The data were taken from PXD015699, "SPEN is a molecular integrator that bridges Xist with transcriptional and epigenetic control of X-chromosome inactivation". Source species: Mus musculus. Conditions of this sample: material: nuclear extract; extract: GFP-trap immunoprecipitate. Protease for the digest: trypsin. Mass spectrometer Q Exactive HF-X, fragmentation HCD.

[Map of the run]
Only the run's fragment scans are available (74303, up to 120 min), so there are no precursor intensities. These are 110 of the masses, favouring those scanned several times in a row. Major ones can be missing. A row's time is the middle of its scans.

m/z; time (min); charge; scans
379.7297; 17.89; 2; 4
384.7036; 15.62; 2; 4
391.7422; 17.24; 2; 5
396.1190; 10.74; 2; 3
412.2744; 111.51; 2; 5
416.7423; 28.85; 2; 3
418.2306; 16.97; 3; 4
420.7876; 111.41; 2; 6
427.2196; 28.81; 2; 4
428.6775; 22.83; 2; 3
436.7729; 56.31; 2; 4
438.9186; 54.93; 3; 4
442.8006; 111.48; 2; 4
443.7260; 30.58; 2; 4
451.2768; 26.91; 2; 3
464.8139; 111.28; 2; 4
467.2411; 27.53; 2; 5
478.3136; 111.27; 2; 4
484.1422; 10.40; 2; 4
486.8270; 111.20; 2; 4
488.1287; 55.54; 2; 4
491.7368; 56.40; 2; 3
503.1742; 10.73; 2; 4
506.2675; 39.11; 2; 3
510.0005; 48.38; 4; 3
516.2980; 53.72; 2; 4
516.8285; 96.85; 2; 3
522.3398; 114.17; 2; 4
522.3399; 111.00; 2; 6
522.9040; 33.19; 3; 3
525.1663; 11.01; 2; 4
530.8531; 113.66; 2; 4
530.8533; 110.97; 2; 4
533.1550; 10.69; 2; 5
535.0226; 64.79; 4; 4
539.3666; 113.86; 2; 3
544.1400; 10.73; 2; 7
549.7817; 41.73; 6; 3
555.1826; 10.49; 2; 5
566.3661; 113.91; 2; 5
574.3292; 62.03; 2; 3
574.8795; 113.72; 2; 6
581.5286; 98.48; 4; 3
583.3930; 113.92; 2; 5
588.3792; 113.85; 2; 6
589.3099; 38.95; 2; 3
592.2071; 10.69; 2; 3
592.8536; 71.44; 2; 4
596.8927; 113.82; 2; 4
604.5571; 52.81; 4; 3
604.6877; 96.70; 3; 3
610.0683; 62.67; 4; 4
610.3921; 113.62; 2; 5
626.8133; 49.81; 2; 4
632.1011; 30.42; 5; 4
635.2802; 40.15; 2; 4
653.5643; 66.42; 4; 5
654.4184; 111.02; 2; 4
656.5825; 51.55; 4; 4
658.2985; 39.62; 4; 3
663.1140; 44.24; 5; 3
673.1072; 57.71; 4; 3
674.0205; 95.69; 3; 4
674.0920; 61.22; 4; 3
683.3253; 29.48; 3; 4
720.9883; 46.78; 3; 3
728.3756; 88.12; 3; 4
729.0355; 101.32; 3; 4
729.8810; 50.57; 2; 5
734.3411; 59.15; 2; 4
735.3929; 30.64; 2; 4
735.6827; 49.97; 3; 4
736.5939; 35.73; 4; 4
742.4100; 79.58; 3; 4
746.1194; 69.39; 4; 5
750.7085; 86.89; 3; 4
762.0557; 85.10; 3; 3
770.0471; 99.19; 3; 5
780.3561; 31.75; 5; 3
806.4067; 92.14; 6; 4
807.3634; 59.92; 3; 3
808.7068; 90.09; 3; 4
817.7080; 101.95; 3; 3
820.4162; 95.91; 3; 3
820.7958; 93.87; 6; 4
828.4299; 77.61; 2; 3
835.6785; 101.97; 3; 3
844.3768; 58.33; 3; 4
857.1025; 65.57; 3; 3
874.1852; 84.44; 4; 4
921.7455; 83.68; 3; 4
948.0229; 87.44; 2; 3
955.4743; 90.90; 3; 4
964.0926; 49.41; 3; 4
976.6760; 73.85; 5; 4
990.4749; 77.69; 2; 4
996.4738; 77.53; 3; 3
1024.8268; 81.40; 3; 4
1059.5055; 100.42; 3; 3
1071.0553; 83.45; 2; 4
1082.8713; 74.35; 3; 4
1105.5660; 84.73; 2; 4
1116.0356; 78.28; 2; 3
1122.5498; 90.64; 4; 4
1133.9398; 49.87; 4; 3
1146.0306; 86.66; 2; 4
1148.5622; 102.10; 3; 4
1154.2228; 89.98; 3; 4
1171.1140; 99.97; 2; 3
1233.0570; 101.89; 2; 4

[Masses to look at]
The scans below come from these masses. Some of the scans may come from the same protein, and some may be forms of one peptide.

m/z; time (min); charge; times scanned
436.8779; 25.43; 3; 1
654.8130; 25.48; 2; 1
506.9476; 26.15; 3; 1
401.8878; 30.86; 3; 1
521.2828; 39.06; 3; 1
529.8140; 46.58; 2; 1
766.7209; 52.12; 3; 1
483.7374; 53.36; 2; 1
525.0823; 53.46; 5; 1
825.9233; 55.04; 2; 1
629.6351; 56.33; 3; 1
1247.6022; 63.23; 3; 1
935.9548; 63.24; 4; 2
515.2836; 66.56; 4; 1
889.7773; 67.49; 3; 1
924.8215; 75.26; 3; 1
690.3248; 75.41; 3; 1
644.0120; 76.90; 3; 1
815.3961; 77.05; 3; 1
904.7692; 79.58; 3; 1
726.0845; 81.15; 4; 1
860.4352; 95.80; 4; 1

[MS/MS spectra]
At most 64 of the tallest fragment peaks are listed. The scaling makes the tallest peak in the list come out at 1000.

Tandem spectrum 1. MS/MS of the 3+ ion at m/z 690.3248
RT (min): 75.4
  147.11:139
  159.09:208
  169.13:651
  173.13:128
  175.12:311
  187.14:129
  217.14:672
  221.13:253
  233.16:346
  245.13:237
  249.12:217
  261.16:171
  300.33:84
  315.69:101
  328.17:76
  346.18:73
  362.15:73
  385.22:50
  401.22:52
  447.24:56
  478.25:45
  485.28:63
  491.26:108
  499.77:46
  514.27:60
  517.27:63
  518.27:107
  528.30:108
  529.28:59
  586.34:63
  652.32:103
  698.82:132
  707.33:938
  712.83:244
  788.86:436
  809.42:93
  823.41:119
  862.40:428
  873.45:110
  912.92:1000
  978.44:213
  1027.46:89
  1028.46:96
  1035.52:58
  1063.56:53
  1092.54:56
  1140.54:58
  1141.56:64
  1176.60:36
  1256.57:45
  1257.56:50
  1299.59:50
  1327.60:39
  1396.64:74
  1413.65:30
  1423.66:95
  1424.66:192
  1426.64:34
Possible sequences: {"IMTFYPTMEEFRNFSR": "90%"}
Source protein: Lysine-specific demethylase 4A (Kdm4a, Q8BW72)
Peak identities:
y(1): 175.12
y(11): 1413.65
y(11)++: 707.33
y(12)++: 788.86
y(13)++: 862.40
y(14)++: 912.92
y(15)++: 978.44
b(2): 245.13
b(3): 346.18
y(10)-NH3: 1299.59
y(11)-NH3: 1396.64
y(11)-NH3++: 698.82
b(3)-H2O: 328.17
a(2): 217.14
internal TF-CO: 221.13
internal TF: 249.12

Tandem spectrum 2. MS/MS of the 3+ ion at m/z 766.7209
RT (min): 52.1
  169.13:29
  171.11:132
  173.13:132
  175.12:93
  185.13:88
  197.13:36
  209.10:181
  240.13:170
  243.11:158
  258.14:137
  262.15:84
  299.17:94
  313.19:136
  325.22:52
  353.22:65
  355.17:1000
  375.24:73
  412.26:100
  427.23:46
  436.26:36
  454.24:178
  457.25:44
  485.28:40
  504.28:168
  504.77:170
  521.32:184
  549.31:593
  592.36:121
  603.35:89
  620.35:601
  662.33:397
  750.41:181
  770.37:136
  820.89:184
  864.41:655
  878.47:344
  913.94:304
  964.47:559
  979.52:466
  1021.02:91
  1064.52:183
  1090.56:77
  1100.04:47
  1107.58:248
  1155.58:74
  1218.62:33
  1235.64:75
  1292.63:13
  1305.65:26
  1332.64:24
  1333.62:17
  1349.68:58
Possible sequences: {"VASITVSTTDWEPSNPRPQGR": "99%"}
Source protein: Zinc finger protein 280B (Zfp280b, Q505F4)
Peak identities:
y(1): 175.12
y(4): 457.25
y(9)++: 504.77
y(11)++: 662.33
y(13)++: 770.37
y(14)++: 820.89
y(15)++: 864.41
y(16)++: 913.94
y(17)++: 964.47
y(19)++: 1064.52
y(20)++: 1100.04
b(2): 171.11
b(3): 258.14
y(11)-H2O: 1305.65
b(3)-H2O: 240.13
b(4)-H2O: 353.22
Apparently also in the isolation window: AINQQTGAFVEISR/2 at m/z 767.40, with b(2) 185.13, y(2) 262.15, b(3) 299.17, y(3) 375.24, b(4) 427.23, y(5) 603.35, y(6) 750.41, y(8) 878.47, y(9) 979.52, y(10) 1107.58, y(11) 1235.64, y(12) 1349.68

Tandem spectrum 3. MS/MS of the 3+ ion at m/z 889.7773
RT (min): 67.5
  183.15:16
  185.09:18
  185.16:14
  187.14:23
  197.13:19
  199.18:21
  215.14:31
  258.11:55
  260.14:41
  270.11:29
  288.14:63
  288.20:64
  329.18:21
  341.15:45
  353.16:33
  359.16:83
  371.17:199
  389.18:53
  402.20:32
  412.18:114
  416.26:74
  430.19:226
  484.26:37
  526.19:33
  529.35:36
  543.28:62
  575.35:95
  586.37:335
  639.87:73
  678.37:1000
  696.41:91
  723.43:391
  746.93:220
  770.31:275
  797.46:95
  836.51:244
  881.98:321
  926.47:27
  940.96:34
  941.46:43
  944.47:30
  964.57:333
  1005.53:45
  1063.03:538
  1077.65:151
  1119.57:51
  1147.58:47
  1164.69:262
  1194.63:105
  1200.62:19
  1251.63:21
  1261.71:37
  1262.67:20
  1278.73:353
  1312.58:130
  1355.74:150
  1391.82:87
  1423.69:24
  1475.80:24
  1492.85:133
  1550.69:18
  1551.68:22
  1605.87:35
Possible sequences: {"AADTAIPFHSADDPPRPAFDSLLSR": "90%"}
Source protein: Transcriptional adapter 2-alpha (Tada2a, Q8CHV6)
Peak identities:
y(5): 575.35
y(9): 1005.53
y(12): 1355.74
y(12)++: 678.37
y(17)++: 940.96
y(19)++: 1063.03
y(20)++: 1119.57
b(3): 258.11
b(4): 359.16
b(5): 430.19
b(6): 543.28
b(13): 1312.58
b(4)-H2O: 341.15
b(5)-H2O: 412.18
a(5): 402.20
y(17)++ M+1: 941.46
Apparently also in the isolation window: WTTLNSLQLHGLQLR/2 at m/z 890.50, with b(2) 288.14, y(2) 288.20, b(3) 389.18, y(3) 416.26, y(5) 586.37, y(6) 723.43, y(7) 836.51, y(8) 964.57, y(9) 1077.65, y(10) 1164.69, b(10) 1194.63, y(11) 1278.73, y(13) 1492.85, b(14) 1605.87

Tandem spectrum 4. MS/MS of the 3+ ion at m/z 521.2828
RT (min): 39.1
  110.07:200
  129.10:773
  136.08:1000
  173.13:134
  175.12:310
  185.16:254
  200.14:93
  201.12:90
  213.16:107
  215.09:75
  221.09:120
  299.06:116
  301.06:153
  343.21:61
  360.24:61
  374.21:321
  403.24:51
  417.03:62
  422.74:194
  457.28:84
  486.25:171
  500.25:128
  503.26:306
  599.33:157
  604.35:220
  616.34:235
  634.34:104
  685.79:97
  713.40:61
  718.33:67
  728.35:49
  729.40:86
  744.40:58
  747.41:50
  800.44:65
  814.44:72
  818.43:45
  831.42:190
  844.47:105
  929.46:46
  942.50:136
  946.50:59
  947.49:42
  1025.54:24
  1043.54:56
Possible sequences: {"YGGLKTPTQLEGAAR": "99%"}
Source protein: Metastasis-associated protein MTA2 (Mta2, Q9R190)
Peak identities:
y(1): 175.12
y(4): 374.21
y(5): 503.26
y(6): 616.34
y(7): 744.40
y(9): 942.50
b(2): 221.09
b(9): 946.50
y(10)-H2O: 1025.54
b(8)-H2O: 800.44
b(9)-NH3: 929.46
immonium Y: 136.08

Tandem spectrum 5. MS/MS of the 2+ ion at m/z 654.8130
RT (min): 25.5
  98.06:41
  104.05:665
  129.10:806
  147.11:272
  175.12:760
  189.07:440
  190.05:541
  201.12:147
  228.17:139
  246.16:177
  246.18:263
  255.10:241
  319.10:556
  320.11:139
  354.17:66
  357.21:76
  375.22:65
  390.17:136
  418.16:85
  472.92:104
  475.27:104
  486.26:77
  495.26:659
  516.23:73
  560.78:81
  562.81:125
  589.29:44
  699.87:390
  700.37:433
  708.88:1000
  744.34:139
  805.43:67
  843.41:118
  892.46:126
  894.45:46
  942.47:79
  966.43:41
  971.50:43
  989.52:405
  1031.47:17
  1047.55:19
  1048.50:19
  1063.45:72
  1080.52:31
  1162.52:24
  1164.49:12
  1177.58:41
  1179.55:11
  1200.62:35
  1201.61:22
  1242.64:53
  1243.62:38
Possible sequences: {"MGMPSGHHVEVK": "99%"}
Source protein: Zinc finger CCCH-type antiviral protein 1 (Zc3hav1, Q3UPF5)
Peak identities:
y(1): 147.11
y(2): 246.18
y(3): 375.22
y(7): 805.43
y(8): 892.46
y(9): 989.52
y(9)++: 495.26
y(10)++: 560.78
y(11): 1177.58
y(11)++: 589.29
b(2): 189.07
b(3): 320.11
b(10): 1063.45
b(11): 1162.52
y(1)-H2O: 129.10
y(2)-H2O: 228.17
y(3)-H2O: 357.21
y(9)-H2O: 971.50
y(9)-H2O++: 486.26
immonium M: 104.05

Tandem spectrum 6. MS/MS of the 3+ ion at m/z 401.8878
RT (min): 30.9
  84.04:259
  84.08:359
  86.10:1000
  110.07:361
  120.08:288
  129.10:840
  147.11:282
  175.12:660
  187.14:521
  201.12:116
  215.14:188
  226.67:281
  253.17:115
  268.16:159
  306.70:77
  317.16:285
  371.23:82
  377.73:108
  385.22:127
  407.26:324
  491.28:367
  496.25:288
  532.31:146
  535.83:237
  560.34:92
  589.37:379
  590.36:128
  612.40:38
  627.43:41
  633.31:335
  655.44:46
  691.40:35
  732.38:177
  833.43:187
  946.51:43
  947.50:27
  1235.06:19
Possible sequences: {"TGVLTVHSYAR": "98%"}
Source protein: Lysine-specific demethylase 4A (Kdm4a, Q8BW72)
Peak identities:
y(1): 175.12
y(4): 496.25
y(5): 633.31
y(5)++: 317.16
y(6): 732.38
y(7): 833.43
y(8): 946.51
b(4): 371.23
immonium L/I: 86.10
immonium H: 110.07

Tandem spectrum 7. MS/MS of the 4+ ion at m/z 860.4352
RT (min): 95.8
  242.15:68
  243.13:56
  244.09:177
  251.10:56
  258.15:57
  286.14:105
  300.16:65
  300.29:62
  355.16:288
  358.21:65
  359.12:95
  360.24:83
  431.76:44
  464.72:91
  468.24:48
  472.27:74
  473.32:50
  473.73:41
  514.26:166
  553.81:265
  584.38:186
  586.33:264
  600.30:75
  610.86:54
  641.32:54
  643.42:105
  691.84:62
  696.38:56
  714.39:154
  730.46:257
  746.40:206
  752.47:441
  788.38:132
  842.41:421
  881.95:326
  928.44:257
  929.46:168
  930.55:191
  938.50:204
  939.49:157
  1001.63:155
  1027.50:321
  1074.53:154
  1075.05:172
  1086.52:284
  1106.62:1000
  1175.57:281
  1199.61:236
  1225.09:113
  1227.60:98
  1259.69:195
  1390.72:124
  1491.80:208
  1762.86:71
Possible sequences: {"NEDIDRVPFLNSYIDGVTMEEATVSGILGKR": "90%"}
Source protein: Zinc finger CCCH-type antiviral protein 1 (Zc3hav1, Q3UPF5)
Peak identities:
y(3): 360.24
y(4): 473.32
y(6): 643.42
y(7): 730.46
y(12): 1259.69
y(13): 1390.72
y(14): 1491.80
y(14)++: 746.40
y(17)++: 881.95
y(18)++: 938.50
b(2): 244.09
b(3): 359.12
b(7): 842.41
b(9): 1086.52
b(10): 1199.61
b(10)++: 600.30
b(12)-H2O++: 691.84
internal GVT: 258.15
internal IDG: 286.14
internal PFL: 358.21

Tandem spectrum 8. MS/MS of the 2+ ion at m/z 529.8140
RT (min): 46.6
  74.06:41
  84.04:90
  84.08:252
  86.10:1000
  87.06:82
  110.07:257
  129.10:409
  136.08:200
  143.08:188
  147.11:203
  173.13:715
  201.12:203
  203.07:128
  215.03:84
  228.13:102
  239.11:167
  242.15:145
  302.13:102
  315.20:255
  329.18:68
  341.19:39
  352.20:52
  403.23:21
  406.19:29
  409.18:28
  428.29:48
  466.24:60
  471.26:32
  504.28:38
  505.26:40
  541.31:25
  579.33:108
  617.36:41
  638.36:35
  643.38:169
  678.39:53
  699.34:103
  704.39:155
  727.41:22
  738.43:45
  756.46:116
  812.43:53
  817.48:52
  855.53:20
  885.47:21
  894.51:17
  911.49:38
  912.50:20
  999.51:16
Possible sequences: {"GALLSITAGQK": "99%"}
Source protein: Lysine-specific demethylase 4A (Kdm4a, Q8BW72)
Peak identities:
y(1): 147.11
y(4): 403.23
y(5): 504.28
y(6): 617.36
y(7): 704.39
y(8): 817.48
b(3): 242.15
b(10): 912.50
y(1)-H2O: 129.10
b(10)-H2O: 894.51
immonium T: 74.06
immonium Q-NH3: 84.04
immonium K-NH3: 84.08
immonium L/I: 86.10

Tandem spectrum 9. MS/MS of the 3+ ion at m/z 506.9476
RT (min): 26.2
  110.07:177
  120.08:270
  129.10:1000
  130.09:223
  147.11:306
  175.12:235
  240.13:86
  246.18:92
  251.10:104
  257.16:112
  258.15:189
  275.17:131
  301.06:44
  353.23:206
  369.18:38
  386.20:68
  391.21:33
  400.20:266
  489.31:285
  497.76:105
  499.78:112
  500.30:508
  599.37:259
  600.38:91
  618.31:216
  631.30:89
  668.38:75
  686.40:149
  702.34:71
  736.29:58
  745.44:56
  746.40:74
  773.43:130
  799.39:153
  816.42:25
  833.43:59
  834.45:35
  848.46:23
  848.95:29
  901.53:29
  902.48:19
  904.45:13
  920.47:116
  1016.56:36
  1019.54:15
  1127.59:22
Possible sequences: {"RPVFVSSKDVEQK": "99%"}
Source protein: Zinc finger CCCH-type antiviral protein 1 (Zc3hav1, Q3UPF5)
Peak identities:
y(1): 147.11
y(2): 275.17
y(5): 618.31
y(6): 746.40
y(7): 833.43
y(8): 920.47
y(9): 1019.54
b(3): 353.23
b(4): 500.30
b(5): 599.37
b(6): 686.40
b(7): 773.43
b(8): 901.53
b(9): 1016.56
y(1)-H2O: 129.10
y(1)-NH3: 130.09
y(2)-H2O: 257.16
y(2)-NH3: 258.15
y(3)-H2O: 386.20
y(7)-NH3: 816.42
b(6)-H2O: 668.38
b(9)-H2O++: 499.78
a(7): 745.44
immonium F: 120.08

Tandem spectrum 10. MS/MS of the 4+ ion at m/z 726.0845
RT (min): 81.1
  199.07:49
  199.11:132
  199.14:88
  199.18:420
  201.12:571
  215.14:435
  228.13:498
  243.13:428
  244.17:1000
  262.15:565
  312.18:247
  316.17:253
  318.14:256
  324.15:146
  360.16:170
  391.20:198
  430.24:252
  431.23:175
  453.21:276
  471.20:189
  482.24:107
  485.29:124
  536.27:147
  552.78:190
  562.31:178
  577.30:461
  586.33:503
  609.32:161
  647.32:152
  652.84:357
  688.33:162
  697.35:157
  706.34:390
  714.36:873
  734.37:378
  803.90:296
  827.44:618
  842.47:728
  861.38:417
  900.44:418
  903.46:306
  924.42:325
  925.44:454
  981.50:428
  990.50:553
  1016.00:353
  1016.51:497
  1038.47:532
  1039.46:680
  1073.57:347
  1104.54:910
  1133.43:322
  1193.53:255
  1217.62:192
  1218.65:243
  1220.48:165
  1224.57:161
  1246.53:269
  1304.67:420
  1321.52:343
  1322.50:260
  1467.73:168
Possible sequences: {"TSFAWHTEDMDLYSINYLHFGEPK": "90%"}
Source protein: Lysine-specific demethylase 4A (Kdm4a, Q8BW72)
Peak identities:
y(2): 244.17
y(4): 430.24
y(5): 577.30
y(6): 714.36
y(7): 827.44
y(8): 990.50
y(9): 1104.54
y(9)++: 552.78
y(10): 1217.62
y(10)++: 609.32
y(11): 1304.67
y(11)++: 652.84
y(12): 1467.73
y(12)++: 734.37
b(11): 1321.52
b(3)-H2O: 318.14
internal INY: 391.20
internal HFGE: 471.20

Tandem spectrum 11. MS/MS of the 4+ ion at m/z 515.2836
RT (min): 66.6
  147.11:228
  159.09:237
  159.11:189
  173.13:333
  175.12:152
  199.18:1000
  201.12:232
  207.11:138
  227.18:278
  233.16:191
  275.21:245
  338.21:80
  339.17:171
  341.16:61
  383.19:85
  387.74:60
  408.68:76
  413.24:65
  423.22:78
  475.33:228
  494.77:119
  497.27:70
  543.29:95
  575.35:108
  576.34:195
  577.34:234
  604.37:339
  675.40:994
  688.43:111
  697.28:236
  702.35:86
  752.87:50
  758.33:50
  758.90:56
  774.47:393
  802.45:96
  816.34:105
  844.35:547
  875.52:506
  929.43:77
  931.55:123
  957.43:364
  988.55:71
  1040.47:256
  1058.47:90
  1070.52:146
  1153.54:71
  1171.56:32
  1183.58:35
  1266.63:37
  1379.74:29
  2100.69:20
Possible sequences: {"LLSVEHEDFLTVAESLKK": "99%"}
Source protein: RCC1 and BTB domain-containing protein 1 (Rcbtb1, Q6NXM2)
Peak identities:
y(1): 147.11
y(2): 275.21
y(4): 475.33
y(4)+++: 159.11
y(5): 604.37
y(6): 675.40
y(6)++: 338.21
y(7): 774.47
y(7)++: 387.74
y(8): 875.52
y(12): 1379.74
y(13)++: 758.90
b(2): 227.18
b(9): 1070.52
b(11)-H2O: 1266.63
a(2): 199.18
internal LS-CO: 173.13
internal LS: 201.12

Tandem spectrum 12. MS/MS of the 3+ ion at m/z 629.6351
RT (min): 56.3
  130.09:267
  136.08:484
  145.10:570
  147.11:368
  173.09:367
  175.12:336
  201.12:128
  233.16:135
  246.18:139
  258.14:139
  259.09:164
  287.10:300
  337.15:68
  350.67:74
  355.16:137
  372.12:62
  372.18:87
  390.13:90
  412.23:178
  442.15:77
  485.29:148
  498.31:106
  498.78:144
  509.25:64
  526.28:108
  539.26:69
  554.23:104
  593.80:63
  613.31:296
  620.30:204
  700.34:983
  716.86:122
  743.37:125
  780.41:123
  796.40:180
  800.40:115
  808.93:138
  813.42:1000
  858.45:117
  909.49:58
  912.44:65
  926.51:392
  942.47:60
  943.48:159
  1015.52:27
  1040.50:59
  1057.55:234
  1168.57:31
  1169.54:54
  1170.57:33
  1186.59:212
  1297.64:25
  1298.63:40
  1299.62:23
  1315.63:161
Possible sequences: {"ATDNGLEEMILSSNHQK": "99%"}
Source protein: Zinc finger CCCH-type antiviral protein 1 (Zc3hav1, Q3UPF5)
Peak identities:
y(1): 147.11
y(3): 412.23
y(4): 526.28
y(5): 613.31
y(6): 700.34
y(6)++: 350.67
y(7): 813.42
y(8): 926.51
y(9): 1057.55
y(10): 1186.59
y(10)++: 593.80
y(11): 1315.63
y(13)++: 743.37
y(14)++: 800.40
b(2): 173.09
y(1)-NH3: 130.09
y(2)-NH3: 258.14
y(4)-NH3: 509.25
y(7)-NH3: 796.40
y(8)-NH3: 909.49
y(10)-H2O: 1168.57
y(11)-H2O: 1297.64
b(5)-NH3: 442.15
b(11)-H2O: 1169.54
a(2): 145.10
internal LS: 201.12
internal EE: 259.09
internal DNG: 287.10
internal EEM-H2O: 372.12
internal EEM: 390.13

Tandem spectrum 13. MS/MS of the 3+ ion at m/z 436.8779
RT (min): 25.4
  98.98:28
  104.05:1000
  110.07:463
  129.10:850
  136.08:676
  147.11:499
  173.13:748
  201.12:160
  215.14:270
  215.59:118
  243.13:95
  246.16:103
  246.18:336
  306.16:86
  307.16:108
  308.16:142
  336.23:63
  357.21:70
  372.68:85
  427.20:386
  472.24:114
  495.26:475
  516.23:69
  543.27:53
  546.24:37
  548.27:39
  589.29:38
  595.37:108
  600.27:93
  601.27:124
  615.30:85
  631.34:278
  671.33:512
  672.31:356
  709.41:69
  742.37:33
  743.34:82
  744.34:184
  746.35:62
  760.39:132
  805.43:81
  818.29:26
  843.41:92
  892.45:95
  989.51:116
Same neutral mass as scan 5, at another charge and at about the same time. Recurring here: scan 5's y(1), y(2), y(7), y(8), y(9), y(9)++ and y(11)++.
Possible sequences: {"MGMPSGHHVEVK": "99%"}
Source protein: Zinc finger CCCH-type antiviral protein 1 (Zc3hav1, Q3UPF5)
Peak identities:
y(1): 147.11
y(2): 246.18
y(7): 805.43
y(8): 892.45
y(9): 989.51
y(9)++: 495.26
y(11)++: 589.29
y(1)-H2O: 129.10
y(3)-H2O: 357.21
internal PSGHH: 516.23
internal PSGHHV: 615.30
immonium M: 104.05
immonium H: 110.07

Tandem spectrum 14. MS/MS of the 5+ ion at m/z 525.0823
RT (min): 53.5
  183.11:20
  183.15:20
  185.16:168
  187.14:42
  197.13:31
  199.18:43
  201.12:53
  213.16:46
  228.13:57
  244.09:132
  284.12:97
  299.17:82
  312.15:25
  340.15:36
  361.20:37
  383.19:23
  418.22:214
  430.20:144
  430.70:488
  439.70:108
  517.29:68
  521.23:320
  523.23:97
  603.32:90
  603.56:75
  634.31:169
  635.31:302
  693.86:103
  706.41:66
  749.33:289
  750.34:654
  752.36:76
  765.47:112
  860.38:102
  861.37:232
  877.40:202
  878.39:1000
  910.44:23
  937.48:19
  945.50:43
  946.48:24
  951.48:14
Possible sequences: {"IVGPVEHDKFIESHALEFELRR": "60%"}
Source protein: Transcriptional adapter 2-alpha (Tada2a, Q8CHV6), if the peptide is right
Peak identities:
y(8)++: 517.29
y(11)++: 693.86
y(15)++: 945.50
b(2): 213.16
a(2): 185.16
Apparently also in the isolation window: AVQDLCGWR/2 at m/z 524.26, with b(3) 299.17, y(2) 361.20, y(3) 418.22, y(4) 521.23, y(5) 634.31, y(7) 877.40

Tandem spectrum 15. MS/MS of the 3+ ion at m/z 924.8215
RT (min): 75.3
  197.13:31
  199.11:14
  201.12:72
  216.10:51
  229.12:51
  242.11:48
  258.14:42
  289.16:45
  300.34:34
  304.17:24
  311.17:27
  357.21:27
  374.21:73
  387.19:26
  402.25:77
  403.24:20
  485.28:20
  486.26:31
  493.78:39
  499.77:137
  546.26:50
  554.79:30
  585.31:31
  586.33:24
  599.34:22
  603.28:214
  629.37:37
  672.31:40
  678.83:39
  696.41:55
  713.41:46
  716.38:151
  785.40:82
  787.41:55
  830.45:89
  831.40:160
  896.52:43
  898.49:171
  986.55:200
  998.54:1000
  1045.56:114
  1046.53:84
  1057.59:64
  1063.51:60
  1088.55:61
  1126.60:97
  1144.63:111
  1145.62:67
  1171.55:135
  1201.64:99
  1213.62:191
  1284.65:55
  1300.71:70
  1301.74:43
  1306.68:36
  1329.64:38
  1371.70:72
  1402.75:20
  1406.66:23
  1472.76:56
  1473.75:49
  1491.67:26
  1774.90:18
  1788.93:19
Possible sequences: {"VKEDAELIFVGVTSASQPANSNILNR": "99%"}
Source protein: Zinc finger protein 280B (Zfp280b, Q505F4)
Peak identities:
y(2): 289.16
y(3): 402.25
y(5): 629.37
y(7): 830.45
y(9): 998.54
y(9)++: 499.77
y(10): 1126.60
y(11): 1213.62
y(12): 1284.65
y(13): 1371.70
y(14): 1472.76
b(3): 357.21
b(6): 672.31
b(7): 785.40
b(8): 898.49
b(9): 1045.56
b(10): 1144.63
b(11): 1201.64
b(12): 1300.71
b(17): 1774.90
y(10)-H2O++: 554.79
internal VT: 201.12
internal SQ: 216.10
internal KE: 258.14
internal FVG: 304.17

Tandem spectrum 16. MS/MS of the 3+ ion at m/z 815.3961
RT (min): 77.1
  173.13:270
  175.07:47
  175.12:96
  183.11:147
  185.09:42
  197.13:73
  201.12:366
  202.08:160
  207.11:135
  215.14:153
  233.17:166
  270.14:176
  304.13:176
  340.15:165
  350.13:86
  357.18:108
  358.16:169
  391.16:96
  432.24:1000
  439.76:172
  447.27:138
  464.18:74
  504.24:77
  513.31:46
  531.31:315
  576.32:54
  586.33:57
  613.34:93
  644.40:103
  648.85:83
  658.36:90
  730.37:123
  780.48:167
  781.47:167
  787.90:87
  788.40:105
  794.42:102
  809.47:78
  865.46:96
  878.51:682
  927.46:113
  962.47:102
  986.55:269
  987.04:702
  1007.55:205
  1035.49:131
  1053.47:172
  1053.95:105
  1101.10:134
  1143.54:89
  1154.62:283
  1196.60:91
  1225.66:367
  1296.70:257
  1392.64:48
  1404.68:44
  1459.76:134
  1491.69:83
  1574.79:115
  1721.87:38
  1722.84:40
Possible sequences: {"LSSSFSNFDYAAFEPHIVPSTK": "99%"}
Source protein: Surfeit locus protein 2 (Surf2, P09926)
Peak identities:
y(4): 432.24
y(5): 531.31
y(6): 644.40
y(7): 781.47
y(8): 878.51
y(8)++: 439.76
y(9): 1007.55
y(10): 1154.62
y(11): 1225.66
y(11)++: 613.34
y(12): 1296.70
y(12)++: 648.85
y(13): 1459.76
y(13)++: 730.37
y(14): 1574.79
y(14)++: 787.90
y(15): 1721.87
y(18)++: 1035.49
b(2): 201.12
y(5)-H2O: 513.31
b(2)-H2O: 183.11
b(3)-H2O: 270.14
b(4)-H2O: 357.18
b(5)-H2O: 504.24
a(2): 173.13
internal SS: 175.07
internal PS: 185.09
internal VP: 197.13
internal SN: 202.08
internal DYA: 350.13
internal PHIV: 447.27
internal SNFD: 464.18
y(14)++ M+1: 788.40

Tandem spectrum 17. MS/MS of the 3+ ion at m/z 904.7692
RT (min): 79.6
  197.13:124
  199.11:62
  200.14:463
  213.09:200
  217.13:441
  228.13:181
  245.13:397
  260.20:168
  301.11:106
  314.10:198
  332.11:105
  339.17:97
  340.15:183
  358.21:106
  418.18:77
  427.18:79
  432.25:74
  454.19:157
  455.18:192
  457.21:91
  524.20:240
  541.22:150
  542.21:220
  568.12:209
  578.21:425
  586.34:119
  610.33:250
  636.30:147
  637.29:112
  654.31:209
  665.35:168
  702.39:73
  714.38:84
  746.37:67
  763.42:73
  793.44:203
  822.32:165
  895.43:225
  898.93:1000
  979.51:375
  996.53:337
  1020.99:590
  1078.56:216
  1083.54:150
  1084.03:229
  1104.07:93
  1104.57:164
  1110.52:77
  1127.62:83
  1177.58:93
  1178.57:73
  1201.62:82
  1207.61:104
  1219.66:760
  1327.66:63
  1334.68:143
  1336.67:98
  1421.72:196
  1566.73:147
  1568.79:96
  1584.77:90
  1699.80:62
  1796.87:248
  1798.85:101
Possible sequences: {"QVEDSLPFPDYSDPTEVKFEELK": "99%"}
Source protein: Lysine-specific demethylase 4A (Kdm4a, Q8BW72)
Peak identities:
y(2): 260.20
y(5): 665.35
y(6): 793.44
y(10): 1219.66
y(10)++: 610.33
y(11): 1334.68
y(12): 1421.72
y(13): 1584.77
y(14): 1699.80
y(15): 1796.87
y(15)++: 898.93
y(17)++: 1020.99
y(20)++: 1178.57
b(2): 228.13
b(3)-H2O: 339.17
b(3)-NH3: 340.15
b(4)-H2O: 454.19
b(4)-NH3: 455.18
b(5)-H2O: 541.22
b(5)-NH3: 542.21
b(6)-H2O: 654.31
b(10)-H2O: 1110.52
a(2): 200.14
internal PT: 199.11
internal PD: 213.09
internal PF-CO: 217.13
internal PF: 245.13
internal EDS-H2O: 314.10
internal EDS: 332.11
internal LPF: 358.21
internal PFPD: 457.21
internal PDYSD: 578.21

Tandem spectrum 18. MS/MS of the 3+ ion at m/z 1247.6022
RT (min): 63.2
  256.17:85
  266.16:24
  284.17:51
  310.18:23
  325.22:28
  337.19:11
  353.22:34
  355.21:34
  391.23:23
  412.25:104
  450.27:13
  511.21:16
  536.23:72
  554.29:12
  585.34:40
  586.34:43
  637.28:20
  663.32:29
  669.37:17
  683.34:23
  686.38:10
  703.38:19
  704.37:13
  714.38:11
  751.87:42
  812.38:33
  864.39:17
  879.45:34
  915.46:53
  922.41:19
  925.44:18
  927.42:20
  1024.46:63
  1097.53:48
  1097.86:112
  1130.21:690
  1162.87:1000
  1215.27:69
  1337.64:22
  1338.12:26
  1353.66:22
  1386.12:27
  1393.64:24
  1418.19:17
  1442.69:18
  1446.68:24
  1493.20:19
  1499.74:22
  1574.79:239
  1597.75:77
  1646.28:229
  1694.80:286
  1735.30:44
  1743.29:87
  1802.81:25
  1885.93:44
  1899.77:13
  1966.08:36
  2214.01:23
Possible sequences: {"AAIPPPVYEEPDRPRS[+79.9663]PTGPSNSFLANMGGTVAHK": "75%"}
Source protein: Splicing factor 45 (Rbm17, Q8JZX4), if the peptide is right
Peak identities:
y(2): 284.17
y(3): 355.21
y(7): 669.37
y(19): 1885.93
y(25)++: 1337.64
y(29)++: 1597.75
y(30)++: 1646.28
y(31)++: 1694.80
y(32)++: 1743.29
b(3): 256.17
b(4): 353.22
b(5): 450.27
y(2)-H2O: 266.16
y(26)-NH3++: 1393.64
b(16)-H3PO4++: 879.45
a(4): 325.22
internal PPPV: 391.23
internal PPPVYE: 683.34

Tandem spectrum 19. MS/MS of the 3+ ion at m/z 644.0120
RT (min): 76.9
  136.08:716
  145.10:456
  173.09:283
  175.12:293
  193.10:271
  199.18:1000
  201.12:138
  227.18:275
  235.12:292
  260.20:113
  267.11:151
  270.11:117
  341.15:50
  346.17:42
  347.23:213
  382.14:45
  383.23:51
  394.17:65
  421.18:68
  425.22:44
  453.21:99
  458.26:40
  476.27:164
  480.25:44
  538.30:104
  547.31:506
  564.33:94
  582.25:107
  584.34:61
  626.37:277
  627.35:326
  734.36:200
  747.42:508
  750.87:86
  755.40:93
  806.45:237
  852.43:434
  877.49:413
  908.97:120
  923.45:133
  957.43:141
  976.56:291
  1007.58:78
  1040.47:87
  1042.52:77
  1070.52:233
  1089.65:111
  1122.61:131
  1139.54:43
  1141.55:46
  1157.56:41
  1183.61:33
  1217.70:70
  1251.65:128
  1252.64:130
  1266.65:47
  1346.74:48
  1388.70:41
Against scan 11, this peptide measures about 128.09 Da lighter. The peaks in common include that scan's b(2) and b(9). Moved by the same mass: scan 11's y(4) to 347.23 (y(3) here), y(5) to 476.27 (y(4) here), y(6) to 547.31 (y(5) here), y(8) to 747.42 (y(7) here), y(12) to 1251.65 (y(11) here).
Possible sequences: {"LLSVEHEDFLTVAESLK": "99%"}
Source protein: RCC1 and BTB domain-containing protein 1 (Rcbtb1, Q6NXM2)
Peak identities:
y(2): 260.20
y(3): 347.23
y(4): 476.27
y(5): 547.31
y(7): 747.42
y(9): 1007.58
y(10): 1122.61
y(11): 1251.65
y(12): 1388.70
y(15)++: 852.43
y(16)++: 908.97
b(2): 227.18
b(8): 923.45
b(9): 1070.52
b(10): 1183.61
y(4)-H2O: 458.26
b(11)-H2O: 1266.65
a(2): 199.18
a(9): 1042.52
internal LS: 201.12
internal EH: 267.11
internal HED: 382.14
internal SVEH: 453.21

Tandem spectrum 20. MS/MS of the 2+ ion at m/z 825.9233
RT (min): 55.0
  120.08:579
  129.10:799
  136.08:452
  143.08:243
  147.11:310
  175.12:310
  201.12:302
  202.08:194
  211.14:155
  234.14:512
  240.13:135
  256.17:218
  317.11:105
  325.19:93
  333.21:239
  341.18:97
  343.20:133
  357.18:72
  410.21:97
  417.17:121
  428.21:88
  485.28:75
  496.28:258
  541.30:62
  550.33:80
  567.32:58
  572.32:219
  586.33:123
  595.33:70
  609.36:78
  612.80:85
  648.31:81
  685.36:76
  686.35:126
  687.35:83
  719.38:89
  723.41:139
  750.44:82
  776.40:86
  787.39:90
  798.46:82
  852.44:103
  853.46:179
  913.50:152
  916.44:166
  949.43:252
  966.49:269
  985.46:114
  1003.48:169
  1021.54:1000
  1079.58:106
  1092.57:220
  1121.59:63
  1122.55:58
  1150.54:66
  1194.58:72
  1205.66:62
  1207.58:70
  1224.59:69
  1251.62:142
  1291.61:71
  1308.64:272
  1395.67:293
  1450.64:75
Possible sequences: {"AALSGGDLNENLYVSK": "99%"}
Source protein: Zinc finger protein 280B (Zfp280b, Q505F4)
Peak identities:
y(1): 147.11
y(2): 234.14
y(3): 333.21
y(4): 496.28
y(5): 609.36
y(6): 723.41
y(7): 852.44
y(8): 966.49
y(9): 1079.58
y(10): 1194.58
y(11): 1251.62
y(12): 1308.64
y(13): 1395.67
b(2): 143.08
b(3): 256.17
b(4): 343.20
b(8): 685.36
y(1)-H2O: 129.10
y(12)-NH3: 1291.61
b(4)-H2O: 325.19
internal SGG: 202.08
internal LNE: 357.18
immonium Y: 136.08

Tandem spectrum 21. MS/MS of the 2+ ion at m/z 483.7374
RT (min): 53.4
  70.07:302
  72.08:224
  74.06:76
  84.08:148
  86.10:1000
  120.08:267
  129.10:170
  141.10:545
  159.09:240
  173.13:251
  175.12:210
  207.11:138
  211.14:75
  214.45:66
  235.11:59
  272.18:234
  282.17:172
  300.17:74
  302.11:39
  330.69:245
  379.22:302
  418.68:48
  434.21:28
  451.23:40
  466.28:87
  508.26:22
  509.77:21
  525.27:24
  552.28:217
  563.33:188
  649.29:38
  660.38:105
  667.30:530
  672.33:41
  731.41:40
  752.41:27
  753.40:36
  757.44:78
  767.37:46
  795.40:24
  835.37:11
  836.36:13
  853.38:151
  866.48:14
Possible sequences: {"LWDTFER": "99%"}
Source protein: Zinc finger CCCH-type antiviral protein 1 (Zc3hav1, Q3UPF5)
Peak identities:
y(1): 175.12
y(3): 451.23
y(4): 552.28
y(5): 667.30
y(6): 853.38
b(2): 300.17
y(3)-NH3: 434.21
y(5)-H2O: 649.29
y(6)-H2O: 835.37
y(6)-NH3: 836.36
y(6)-NH3++: 418.68
a(2): 272.18
internal WD: 302.11
immonium T: 74.06
immonium L/I: 86.10
immonium F: 120.08
immonium W: 159.09

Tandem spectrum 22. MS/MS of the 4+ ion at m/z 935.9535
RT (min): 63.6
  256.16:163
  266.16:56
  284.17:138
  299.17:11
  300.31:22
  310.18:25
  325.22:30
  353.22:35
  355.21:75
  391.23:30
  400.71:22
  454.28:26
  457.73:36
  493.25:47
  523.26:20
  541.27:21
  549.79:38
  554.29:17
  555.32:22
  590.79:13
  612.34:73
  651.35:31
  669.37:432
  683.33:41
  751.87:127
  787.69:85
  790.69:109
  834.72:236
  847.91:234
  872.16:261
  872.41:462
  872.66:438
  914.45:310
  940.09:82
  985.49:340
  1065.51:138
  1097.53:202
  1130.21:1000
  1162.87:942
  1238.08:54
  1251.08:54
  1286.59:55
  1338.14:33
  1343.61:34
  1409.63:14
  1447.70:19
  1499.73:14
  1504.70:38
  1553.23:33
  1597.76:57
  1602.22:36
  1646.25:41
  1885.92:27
Possible sequences: {"AAIPPPVYEEPDRPRS[+79.9663]PTGPSNSFLANMGGTVAHK": "70%", "AAIPPPVYEEPDRPRSPTGPSNS[+79.9663]FLANMGGTVAHK": "5%", "AAIPPPVYEEPDRPRSPTGPS[+79.9663]NSFLANMGGTVAHK": "5%"}
Source protein: Splicing factor 45 (Rbm17, Q8JZX4), if the peptide is right
Peak identities for the first candidate:
y(2): 284.17
y(3): 355.21
y(4): 454.28
y(5): 555.32
y(6): 612.34
y(7): 669.37
y(8)++: 400.71
y(9): 914.45
y(9)++: 457.73
y(10): 985.49
y(10)++: 493.25
y(11)++: 549.79
y(19): 1885.92
y(30)++: 1646.25
y(32)++++: 872.16
b(3): 256.16
b(4): 353.22
y(2)-H2O: 266.16
y(7)-H2O: 651.35
y(11)-NH3++: 541.27
a(4): 325.22
internal LAN: 299.17
internal PPPV: 391.23
internal PPPVY: 554.29
y(32)++++ M+1: 872.41
y(32)++++ M+2: 872.66

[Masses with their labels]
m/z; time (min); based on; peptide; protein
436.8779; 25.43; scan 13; MGMPSGHHVEVK; Zc3hav1
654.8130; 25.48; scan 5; MGMPSGHHVEVK; Zc3hav1
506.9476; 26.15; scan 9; RPVFVSSKDVEQK; Zc3hav1
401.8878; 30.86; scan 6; TGVLTVHSYAR; Kdm4a
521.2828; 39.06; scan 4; YGGLKTPTQLEGAAR; Mta2
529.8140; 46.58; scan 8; GALLSITAGQK; Kdm4a
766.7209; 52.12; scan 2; VASITVSTTDWEPSNPRPQGR; Zfp280b
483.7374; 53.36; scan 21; LWDTFER; Zc3hav1
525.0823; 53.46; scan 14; IVGPVEHDKFIESHALEFELRR (uncertain); Tada2a, if the peptide is right
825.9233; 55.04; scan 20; AALSGGDLNENLYVSK; Zfp280b
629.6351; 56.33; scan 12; ATDNGLEEMILSSNHQK; Zc3hav1
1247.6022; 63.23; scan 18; AAIPPPVYEEPDRPRS[+79.9663]PTGPSNSFLANMGGTVAHK (uncertain); Rbm17, if the peptide is right
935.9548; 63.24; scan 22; AAIPPPVYEEPDRPRS[+79.9663]PTGPSNSFLANMGGTVAHK (uncertain); Rbm17, if the peptide is right
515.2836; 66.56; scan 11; LLSVEHEDFLTVAESLKK; Rcbtb1
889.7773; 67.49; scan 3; AADTAIPFHSADDPPRPAFDSLLSR; Tada2a
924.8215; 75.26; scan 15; VKEDAELIFVGVTSASQPANSNILNR; Zfp280b
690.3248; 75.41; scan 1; IMTFYPTMEEFRNFSR; Kdm4a
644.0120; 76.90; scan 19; LLSVEHEDFLTVAESLK; Rcbtb1
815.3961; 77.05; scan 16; LSSSFSNFDYAAFEPHIVPSTK; Surf2
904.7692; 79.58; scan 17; QVEDSLPFPDYSDPTEVKFEELK; Kdm4a
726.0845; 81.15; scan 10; TSFAWHTEDMDLYSINYLHFGEPK; Kdm4a
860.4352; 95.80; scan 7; NEDIDRVPFLNSYIDGVTMEEATVSGILGKR; Zc3hav1

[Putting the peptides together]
- Scans 1, 6, 8, 10 and 17: 5 peptides of Lysine-specific demethylase 4A (Kdm4a, Q8BW72). These scans cover residues 14-29, 183-206, 446-468, 539-549 and 894-904 of its 1064 residues.
- Scans 2, 15 and 20: 3 peptides of Zinc finger protein 280B (Zfp280b, Q505F4). These scans cover residues 46-71, 165-180 and 508-528 of its 534 residues.
- Scans 5, 7, 9, 12, 13 and 21: 5 peptides of Zinc finger CCCH-type antiviral protein 1 (Zc3hav1, Q3UPF5). These scans cover residues 369-380, 383-430, 772-784 and 857-863 of its 946 residues.
- Scans 11 and 19: 2 peptides of RCC1 and BTB domain-containing protein 1 (Rcbtb1, Q6NXM2). These scans cover residues 345-362 of its 531 residues.